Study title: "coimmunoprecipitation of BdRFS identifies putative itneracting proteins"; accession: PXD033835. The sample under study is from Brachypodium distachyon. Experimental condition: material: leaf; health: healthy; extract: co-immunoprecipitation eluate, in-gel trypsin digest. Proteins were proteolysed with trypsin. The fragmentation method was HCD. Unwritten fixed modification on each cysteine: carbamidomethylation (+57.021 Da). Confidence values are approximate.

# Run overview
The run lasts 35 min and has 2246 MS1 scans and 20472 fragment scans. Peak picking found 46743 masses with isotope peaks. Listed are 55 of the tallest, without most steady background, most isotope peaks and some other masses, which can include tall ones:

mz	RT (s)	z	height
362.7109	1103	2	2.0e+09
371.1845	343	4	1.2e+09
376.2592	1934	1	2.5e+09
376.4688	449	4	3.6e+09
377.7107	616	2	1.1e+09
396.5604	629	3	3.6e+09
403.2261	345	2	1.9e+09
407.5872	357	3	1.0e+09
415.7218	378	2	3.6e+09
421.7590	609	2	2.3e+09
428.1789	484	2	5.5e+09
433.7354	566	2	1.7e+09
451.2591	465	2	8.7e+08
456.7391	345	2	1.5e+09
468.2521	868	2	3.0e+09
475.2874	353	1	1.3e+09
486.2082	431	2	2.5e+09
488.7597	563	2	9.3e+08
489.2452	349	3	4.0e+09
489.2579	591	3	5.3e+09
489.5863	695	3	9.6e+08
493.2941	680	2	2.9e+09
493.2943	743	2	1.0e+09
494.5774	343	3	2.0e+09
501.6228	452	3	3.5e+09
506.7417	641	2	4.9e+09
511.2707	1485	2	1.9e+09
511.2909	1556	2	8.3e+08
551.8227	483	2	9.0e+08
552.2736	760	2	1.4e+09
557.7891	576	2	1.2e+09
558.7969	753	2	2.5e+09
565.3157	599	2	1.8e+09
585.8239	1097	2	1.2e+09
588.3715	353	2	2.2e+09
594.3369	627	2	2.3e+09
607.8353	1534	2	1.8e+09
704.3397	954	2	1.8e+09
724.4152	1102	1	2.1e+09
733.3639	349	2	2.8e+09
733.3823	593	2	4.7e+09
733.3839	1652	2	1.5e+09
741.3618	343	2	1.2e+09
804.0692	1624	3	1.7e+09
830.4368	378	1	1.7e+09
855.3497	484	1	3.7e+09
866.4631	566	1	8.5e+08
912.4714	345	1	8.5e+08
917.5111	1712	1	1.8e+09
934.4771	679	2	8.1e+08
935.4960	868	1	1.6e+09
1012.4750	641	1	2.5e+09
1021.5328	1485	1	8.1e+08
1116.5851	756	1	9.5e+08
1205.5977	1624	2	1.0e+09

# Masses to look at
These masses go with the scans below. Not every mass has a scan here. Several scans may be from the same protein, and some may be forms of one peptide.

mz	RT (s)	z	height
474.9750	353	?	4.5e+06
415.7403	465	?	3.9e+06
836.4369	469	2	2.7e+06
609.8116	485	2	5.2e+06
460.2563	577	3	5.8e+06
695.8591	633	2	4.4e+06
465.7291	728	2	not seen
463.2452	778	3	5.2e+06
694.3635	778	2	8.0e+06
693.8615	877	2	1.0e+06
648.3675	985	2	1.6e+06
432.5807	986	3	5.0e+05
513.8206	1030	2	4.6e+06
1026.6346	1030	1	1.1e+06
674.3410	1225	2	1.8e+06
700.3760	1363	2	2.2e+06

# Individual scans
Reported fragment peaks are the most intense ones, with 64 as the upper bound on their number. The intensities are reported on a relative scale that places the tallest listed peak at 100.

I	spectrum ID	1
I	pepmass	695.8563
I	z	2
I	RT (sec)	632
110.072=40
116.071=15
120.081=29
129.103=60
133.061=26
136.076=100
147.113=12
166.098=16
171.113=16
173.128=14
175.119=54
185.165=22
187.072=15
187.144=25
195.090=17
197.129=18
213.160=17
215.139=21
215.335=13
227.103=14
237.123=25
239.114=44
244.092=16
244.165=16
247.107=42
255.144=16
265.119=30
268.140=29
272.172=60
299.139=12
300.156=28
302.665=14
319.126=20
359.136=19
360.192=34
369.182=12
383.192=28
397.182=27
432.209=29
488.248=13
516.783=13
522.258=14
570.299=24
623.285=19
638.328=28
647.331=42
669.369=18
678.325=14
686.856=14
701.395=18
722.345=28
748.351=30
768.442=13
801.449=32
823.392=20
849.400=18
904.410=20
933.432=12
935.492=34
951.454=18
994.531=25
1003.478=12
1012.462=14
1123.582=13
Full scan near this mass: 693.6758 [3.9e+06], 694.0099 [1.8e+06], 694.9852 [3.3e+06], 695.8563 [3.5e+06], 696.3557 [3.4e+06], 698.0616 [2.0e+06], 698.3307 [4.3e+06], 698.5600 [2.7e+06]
Peaks accounted for: 116.071 [y1], 255.144 [y2-NH3], 268.140 [b2], 272.172 [y2], 369.182 [a3], 397.182 [b3], 570.299 [y6], 623.285 [b5], 638.328 [b12^2+], 669.369 [y7], 686.856 [precursor-H2O^2+], 722.345 [b6], 768.442 [y8], 994.531 [y10], 1123.582 [y11]
Top hit: (-17.03)-QREPEVVGGPSRP (firm)
Protein: signal-recognition-particle GTPase (LOC100842981, I1ING7)

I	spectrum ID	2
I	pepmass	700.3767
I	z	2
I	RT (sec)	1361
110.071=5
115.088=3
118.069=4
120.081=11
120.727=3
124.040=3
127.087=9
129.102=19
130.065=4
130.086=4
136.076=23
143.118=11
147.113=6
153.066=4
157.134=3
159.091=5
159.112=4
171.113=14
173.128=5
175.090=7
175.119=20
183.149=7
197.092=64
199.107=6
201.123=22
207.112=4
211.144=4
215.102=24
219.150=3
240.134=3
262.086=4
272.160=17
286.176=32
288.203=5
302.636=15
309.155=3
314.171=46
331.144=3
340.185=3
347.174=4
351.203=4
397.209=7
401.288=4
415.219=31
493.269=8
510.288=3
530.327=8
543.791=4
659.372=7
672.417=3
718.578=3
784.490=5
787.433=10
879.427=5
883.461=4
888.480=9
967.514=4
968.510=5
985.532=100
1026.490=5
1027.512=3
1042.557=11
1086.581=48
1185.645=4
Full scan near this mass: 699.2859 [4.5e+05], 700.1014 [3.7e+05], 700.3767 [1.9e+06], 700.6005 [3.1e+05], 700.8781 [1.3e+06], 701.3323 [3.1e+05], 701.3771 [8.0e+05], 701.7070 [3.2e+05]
Peaks accounted for: 143.118 [int(AV-CO)], 171.113 [int(AV)], 173.128 [int(VT-CO)], 175.119 [y1], 197.092 [b2-H2O], 199.107 [int(TP)], 201.123 [int(VT)], 215.102 [b2], 272.160 [int(AVT)], 286.176 [a3], 288.203 [y2], 314.171 [b3], 397.209 [b4-H2O], 401.288 [y3], 415.219 [b4], 493.269 [y8^2+], 530.327 [y4], 543.791 [y9^2+], 659.372 [y5], 787.433 [y6], 888.480 [y7], 967.514 [y8-H2O], 968.510 [y8-NH3], 985.532 [y8], 1086.581 [y9], 1185.645 [y10]
Top hit: (+42.01)-TAVTPTQEELLR (firm)
Protein: NAC-A/B domain-containing protein (LOC100821920, I1HK18)

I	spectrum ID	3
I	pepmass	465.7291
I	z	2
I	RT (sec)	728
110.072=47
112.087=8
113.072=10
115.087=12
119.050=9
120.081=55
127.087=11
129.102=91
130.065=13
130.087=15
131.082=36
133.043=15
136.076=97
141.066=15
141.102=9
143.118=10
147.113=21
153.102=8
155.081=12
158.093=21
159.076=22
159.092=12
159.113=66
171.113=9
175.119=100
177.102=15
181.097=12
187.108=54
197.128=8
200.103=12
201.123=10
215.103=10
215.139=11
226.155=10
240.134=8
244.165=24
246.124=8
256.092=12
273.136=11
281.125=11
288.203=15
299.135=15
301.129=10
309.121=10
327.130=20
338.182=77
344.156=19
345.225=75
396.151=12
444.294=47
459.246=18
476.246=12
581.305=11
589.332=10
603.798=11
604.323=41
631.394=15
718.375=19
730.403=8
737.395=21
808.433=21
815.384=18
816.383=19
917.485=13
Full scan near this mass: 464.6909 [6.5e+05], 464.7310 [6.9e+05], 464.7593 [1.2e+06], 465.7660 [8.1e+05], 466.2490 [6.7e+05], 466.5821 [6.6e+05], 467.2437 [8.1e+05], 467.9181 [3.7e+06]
Peaks accounted for: 112.087 [Imm-R-NH3], 133.043 [Imm-C(cam)], 141.066 [a2], 158.093 [y1-NH3], 175.119 [y1], 256.092 [b3], 288.203 [y2], 299.135 [a4], 309.121 [b4-H2O], 327.130 [b4], 338.182 [y6^2+], 345.225 [y3], 444.294 [y4], 604.323 [y5]
Top hit: (-17.03)-QGSACVGLR (firm)
Protein: Proteasome subunit alpha type (LOC100843181, I1HWX2)

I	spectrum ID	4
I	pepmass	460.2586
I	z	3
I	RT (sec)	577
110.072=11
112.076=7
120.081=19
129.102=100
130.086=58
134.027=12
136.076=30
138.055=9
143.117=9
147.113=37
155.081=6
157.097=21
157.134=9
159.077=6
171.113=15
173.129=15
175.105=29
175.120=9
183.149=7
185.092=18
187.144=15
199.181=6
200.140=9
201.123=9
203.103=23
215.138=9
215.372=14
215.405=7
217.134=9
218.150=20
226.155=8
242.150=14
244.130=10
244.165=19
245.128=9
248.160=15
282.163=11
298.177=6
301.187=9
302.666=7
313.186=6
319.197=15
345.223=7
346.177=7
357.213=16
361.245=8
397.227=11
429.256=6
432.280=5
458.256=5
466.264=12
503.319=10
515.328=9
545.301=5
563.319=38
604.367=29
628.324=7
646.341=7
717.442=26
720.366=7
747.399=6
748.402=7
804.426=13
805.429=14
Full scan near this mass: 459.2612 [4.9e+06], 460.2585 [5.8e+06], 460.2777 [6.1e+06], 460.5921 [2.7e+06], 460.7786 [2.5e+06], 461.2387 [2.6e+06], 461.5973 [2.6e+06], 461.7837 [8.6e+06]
Peaks accounted for: 120.081 [Imm-F], 129.102 [y1-H2O], 130.086 [y1-NH3], 147.113 [y1], 200.140 [y2-H2O], 201.123 [y2-NH3], 218.150 [y2], 282.163 [y5^2+], 301.187 [y3-H2O], 319.197 [y3], 346.177 [int(PFT)], 466.264 [y4], 563.319 [y5], 628.324 [b6-H2O], 646.341 [b6]
Top hit: KLESSTAVPFTAK (firm)
Protein: RCC1-like domain-containing protein (LOC100838746, I1IXX2)

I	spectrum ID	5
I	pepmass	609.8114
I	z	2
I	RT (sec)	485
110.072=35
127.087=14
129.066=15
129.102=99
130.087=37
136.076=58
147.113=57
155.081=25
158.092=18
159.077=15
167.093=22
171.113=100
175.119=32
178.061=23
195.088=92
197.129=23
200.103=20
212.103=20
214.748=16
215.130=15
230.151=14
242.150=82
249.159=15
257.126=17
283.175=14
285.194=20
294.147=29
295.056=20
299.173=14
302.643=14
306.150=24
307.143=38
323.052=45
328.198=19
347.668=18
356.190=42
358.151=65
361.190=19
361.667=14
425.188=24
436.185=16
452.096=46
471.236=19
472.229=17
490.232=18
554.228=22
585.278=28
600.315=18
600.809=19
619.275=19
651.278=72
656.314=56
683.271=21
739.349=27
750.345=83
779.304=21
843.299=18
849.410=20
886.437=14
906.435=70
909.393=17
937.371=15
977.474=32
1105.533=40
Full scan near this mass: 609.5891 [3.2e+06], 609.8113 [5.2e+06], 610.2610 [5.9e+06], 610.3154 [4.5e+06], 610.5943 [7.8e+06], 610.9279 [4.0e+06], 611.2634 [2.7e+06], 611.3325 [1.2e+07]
Peaks accounted for: 129.102 [y1-H2O], 130.087 [y1-NH3], 147.113 [y1], 171.113 [b2], 200.103 [int(GAA)], 242.150 [b3], 257.126 [int(GAAG)], 299.173 [int(AAGV)], 307.143 [y2], 436.185 [y3], 600.809 [precursor-H2O^2+], 651.278 [y5], 750.345 [y6], 849.410 [y7], 906.435 [y8], 977.474 [y9], 1105.533 [y11]
Top hit: IGAAGVVSQECK (firm)
Protein: Peptidase A1 domain-containing protein (BRADI_2g16160v3, A0A0Q3K257)
Another precursor seems to contribute: GHYLNATAGTCEEMM(+15.99)K, 3+, precursor 610.26. Ions: 195.088 [b2], 294.147 [y2], 358.151 [b3], 425.188 [y3], 471.236 [b4], 554.228 [y4], 585.278 [b5], 656.314 [b6], 683.271 [y5]

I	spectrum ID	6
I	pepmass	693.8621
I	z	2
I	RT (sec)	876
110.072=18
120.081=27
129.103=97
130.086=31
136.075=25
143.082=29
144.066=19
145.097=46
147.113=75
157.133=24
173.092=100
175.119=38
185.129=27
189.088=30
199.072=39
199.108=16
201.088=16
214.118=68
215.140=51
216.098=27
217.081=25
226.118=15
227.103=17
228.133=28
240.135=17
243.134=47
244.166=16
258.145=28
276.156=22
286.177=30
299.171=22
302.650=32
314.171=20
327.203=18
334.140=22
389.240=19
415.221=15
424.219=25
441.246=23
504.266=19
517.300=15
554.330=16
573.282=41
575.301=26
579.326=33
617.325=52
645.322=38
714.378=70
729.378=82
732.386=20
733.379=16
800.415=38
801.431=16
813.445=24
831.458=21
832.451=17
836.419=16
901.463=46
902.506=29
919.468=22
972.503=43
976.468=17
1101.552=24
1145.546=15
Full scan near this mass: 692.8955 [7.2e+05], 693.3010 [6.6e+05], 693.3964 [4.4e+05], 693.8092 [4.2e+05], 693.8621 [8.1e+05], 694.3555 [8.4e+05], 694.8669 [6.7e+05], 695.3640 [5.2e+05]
Peaks accounted for: 129.103 [y1-H2O], 130.086 [y1-NH3], 145.097 [a2], 147.113 [y1], 173.092 [b2], 258.145 [y2-NH3], 286.177 [b3], 314.171 [int(ALE)], 415.221 [b4], 517.300 [y4], 729.378 [y6], 800.415 [y7], 901.463 [y8], 972.503 [y9], 1101.552 [y10]
Top hit: TALEATAPDLEQK (firm)
Protein: Xylulose kinase (LOC100845058, I1GRV1)
Another precursor seems to contribute: AAALNIVPTSTGAAK, 2+, precursor 692.90. Ions: 143.082 [b2], 214.118 [b3], 327.203 [b4], 441.246 [b5], 554.330 [b6], 732.386 [y8], 831.458 [y9]

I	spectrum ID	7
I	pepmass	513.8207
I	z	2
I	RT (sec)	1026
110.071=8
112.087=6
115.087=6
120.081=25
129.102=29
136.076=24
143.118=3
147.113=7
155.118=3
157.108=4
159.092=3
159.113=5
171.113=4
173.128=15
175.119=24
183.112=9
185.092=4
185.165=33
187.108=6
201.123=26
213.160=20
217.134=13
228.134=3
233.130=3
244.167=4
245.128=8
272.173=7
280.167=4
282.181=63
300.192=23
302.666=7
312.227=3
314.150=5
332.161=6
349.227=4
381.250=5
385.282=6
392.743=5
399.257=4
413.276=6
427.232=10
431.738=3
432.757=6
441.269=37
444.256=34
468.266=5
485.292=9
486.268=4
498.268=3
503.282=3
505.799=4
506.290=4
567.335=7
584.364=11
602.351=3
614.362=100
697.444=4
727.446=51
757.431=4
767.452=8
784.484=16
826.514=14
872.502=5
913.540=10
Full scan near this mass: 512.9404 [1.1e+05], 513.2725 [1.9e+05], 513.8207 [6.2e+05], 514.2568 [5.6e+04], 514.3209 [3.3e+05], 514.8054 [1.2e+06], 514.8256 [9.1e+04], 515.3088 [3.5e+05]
Peaks accounted for: 112.087 [Imm-R-NH3], 143.118 [int(VA-CO)], 157.108 [y1-H2O], 159.113 [int(SV-CO)], 171.113 [int(VA)], 173.128 [a2], 175.119 [y1], 183.112 [b2-H2O], 185.165 [int(VI-CO)], 187.108 [int(SV)], 201.123 [b2], 213.160 [int(VI)], 282.181 [b3-H2O], 300.192 [b3], 312.227 [int(VIV)], 381.250 [int(IVAP)], 385.282 [a4], 399.257 [int(SVIV)], 413.276 [b4], 427.232 [y4-NH3], 444.256 [y4], 498.268 [y5-NH3], 614.362 [y6], 727.446 [y7], 826.514 [y8], 913.540 [y9]
Top hit: LSVIVAPTAR (firm)
Protein: PsbP C-terminal domain-containing protein (LOC100842804, I1ITS3)

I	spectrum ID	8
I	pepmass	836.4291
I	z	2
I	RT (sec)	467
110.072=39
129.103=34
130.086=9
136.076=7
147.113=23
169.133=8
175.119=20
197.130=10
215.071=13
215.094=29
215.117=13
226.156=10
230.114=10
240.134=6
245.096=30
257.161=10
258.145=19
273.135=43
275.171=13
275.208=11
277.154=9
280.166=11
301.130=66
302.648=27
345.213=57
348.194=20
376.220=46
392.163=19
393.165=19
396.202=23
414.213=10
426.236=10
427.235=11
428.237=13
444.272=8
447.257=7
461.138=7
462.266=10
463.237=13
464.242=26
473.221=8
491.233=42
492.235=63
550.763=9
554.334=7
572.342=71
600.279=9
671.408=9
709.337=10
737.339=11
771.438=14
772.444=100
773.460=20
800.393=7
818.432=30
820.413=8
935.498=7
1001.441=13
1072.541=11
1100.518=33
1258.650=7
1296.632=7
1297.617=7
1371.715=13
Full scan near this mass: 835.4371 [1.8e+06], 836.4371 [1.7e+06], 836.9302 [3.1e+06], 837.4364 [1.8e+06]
Peaks accounted for: 110.072 [Imm-H], 129.103 [y1-H2O], 130.086 [y1-NH3], 136.076 [Imm-Y], 147.113 [y1], 257.161 [y2-H2O], 258.145 [y2-NH3], 273.135 [a2], 275.171 [y2], 301.130 [b2], 376.220 [y3], 396.202 [b3-H2O], 414.213 [b3], 426.236 [int(PVTQ)], 550.763 [b9^2+], 554.334 [y5-H2O], 572.342 [y5], 600.279 [b5], 671.408 [y6], 709.337 [a6], 737.339 [b6], 1001.441 [b8], 1100.518 [b9], 1258.650 [y11], 1296.632 [b11], 1371.715 [y12]
Top hit: HYIGEHTYVPVTQK (firm)
Protein: Peptidase A1 domain-containing protein (BRADI_2g16160v3, A0A0Q3K257)

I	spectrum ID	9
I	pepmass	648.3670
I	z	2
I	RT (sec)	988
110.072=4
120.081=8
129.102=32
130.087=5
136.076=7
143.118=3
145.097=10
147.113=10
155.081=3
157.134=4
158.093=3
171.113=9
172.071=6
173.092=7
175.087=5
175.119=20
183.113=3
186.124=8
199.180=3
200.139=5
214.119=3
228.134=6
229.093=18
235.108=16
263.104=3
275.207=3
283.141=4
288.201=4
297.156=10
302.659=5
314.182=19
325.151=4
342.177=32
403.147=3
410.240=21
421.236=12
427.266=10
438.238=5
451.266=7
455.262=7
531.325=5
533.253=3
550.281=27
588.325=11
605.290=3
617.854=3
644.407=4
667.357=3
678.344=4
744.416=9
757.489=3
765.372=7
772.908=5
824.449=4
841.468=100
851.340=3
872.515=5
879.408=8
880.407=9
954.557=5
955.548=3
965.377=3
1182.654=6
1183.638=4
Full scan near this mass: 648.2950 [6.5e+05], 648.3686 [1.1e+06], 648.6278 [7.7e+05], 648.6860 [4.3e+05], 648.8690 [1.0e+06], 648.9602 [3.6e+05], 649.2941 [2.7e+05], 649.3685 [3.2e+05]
Peaks accounted for: 110.072 [Imm-H], 136.076 [Imm-Y], 143.118 [a2], 155.081 [int(PG)], 158.093 [y1-NH3], 171.113 [b2], 172.071 [int(GN)], 175.119 [y1], 200.139 [a3], 228.134 [b3], 229.093 [int(GGN)], 288.201 [y2], 314.182 [a4], 325.151 [b4-NH3], 342.177 [b4], 421.236 [y7^2+], 427.266 [a5], 438.238 [b5-NH3], 451.266 [y3], 455.262 [b5], 588.325 [y4], 667.357 [int(PGVHYI)], 744.416 [y6], 824.449 [y7-NH3], 841.468 [y7], 954.557 [y8]
Top hit: IGGNLPGVHYIR (firm)
Protein: monodehydroascorbate reductase (NADH) (LOC100836159, A0A0Q3F6S4)

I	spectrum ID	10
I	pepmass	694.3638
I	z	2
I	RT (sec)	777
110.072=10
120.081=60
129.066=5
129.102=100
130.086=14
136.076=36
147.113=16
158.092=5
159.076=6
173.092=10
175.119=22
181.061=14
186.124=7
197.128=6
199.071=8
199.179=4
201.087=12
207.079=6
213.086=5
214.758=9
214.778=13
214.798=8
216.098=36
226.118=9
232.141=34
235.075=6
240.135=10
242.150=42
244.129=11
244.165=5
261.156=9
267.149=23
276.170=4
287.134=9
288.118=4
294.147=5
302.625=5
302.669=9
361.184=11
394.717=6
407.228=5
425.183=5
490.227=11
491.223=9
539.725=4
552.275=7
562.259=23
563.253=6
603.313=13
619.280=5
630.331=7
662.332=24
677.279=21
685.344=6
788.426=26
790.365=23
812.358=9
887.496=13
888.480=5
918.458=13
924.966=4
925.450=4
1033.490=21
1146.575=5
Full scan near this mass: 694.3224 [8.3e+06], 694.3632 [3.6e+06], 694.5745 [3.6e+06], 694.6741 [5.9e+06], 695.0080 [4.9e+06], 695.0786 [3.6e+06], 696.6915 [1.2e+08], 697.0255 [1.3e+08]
Peaks accounted for: 129.066 [b2], 158.092 [y1-NH3], 175.119 [y1], 216.098 [int(AGS)], 232.141 [y2], 242.150 [b3], 491.223 [y5], 562.259 [y6], 630.331 [y12^2+], 677.279 [y7], 790.365 [y8], 918.458 [y9], 1033.490 [y10], 1146.575 [y11]
Top hit: GALIDKLDAGSDGR (firm)
Protein: monodehydroascorbate reductase (NADH) (LOC100836159, A0A0Q3F6S4)

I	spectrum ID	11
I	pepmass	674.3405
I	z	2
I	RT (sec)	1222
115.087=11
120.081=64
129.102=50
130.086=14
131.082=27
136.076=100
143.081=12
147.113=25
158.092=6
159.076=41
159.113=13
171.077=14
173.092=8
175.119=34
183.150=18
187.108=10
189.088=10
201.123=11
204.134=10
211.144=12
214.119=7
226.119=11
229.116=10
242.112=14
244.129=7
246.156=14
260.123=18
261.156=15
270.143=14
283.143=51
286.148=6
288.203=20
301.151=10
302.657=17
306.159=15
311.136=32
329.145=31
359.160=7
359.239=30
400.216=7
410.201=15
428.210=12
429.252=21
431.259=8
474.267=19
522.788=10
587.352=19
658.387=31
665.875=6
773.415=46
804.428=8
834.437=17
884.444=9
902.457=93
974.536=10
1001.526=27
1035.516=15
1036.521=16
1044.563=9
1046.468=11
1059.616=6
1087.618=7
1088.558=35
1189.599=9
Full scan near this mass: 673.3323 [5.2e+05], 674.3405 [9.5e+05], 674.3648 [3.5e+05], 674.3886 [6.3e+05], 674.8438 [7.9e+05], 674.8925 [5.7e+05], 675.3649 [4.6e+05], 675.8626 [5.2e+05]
Peaks accounted for: 131.082 [a2], 158.092 [y1-NH3], 159.076 [b2], 159.113 [int(SV-CO)], 171.077 [int(TS-H2O)], 173.092 [int(AT)], 175.119 [y1], 187.108 [int(SV)], 189.088 [int(TS)], 201.123 [int(VE-CO)], 229.116 [int(VE)], 242.112 [b3-H2O], 246.156 [y2], 260.123 [b3], 329.145 [b4-H2O], 359.239 [y3], 428.210 [b5-H2O], 474.267 [y4], 587.352 [y5], 658.387 [y6], 773.415 [y7], 884.444 [y8-H2O], 902.457 [y8], 1001.526 [y9], 1088.558 [y10], 1189.599 [y11]
Top hit: SATSVEDALDIAR (firm)
Protein: monodehydroascorbate reductase (NADH) (LOC100836159, A0A0Q3F6S4)

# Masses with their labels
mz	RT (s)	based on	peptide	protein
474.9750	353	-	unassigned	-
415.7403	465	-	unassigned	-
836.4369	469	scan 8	HYIGEHTYVPVTQK	Peptidase A1 domain-containing protein (A0A0Q3K257)
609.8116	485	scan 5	IGAAGVVSQECK	Peptidase A1 domain-containing protein (A0A0Q3K257)
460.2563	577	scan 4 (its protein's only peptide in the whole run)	KLESSTAVPFTAK	RCC1-like domain-containing protein (I1IXX2) (rests on one peptide)
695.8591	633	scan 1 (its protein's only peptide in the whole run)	(-17.03)-QREPEVVGGPSRP	signal-recognition-particle GTPase (I1ING7) (rests on one peptide)
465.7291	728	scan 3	(-17.03)-QGSACVGLR	Proteasome subunit alpha type (I1HWX2)
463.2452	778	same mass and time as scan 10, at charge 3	GALIDKLDAGSDGR	monodehydroascorbate reductase (NADH) (A0A0Q3F6S4)
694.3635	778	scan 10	GALIDKLDAGSDGR	monodehydroascorbate reductase (NADH) (A0A0Q3F6S4)
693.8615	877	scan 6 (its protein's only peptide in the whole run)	TALEATAPDLEQK	Xylulose kinase (I1GRV1) (rests on one peptide)
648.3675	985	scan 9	IGGNLPGVHYIR	monodehydroascorbate reductase (NADH) (A0A0Q3F6S4)
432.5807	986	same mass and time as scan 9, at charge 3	IGGNLPGVHYIR	monodehydroascorbate reductase (NADH) (A0A0Q3F6S4)
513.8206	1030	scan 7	LSVIVAPTAR	PsbP C-terminal domain-containing protein (I1ITS3)
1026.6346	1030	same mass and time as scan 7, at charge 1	LSVIVAPTAR	PsbP C-terminal domain-containing protein (I1ITS3)
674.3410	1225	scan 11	SATSVEDALDIAR	monodehydroascorbate reductase (NADH) (A0A0Q3F6S4)
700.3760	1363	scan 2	(+42.01)-TAVTPTQEELLR	NAC-A/B domain-containing protein (I1HK18)

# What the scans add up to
- Scans 5 and 8: 2 peptides of Peptidase A1 domain-containing protein (BRADI_2g16160v3, A0A0Q3K257). These scans cover residues 340-353 and 402-413 of its 601 residues.
- Scans 9, 10 and 11: 3 peptides of monodehydroascorbate reductase (NADH) (LOC100836159, A0A0Q3F6S4). These scans cover residues 198-209, 286-299 and 485-497 of its 506 residues.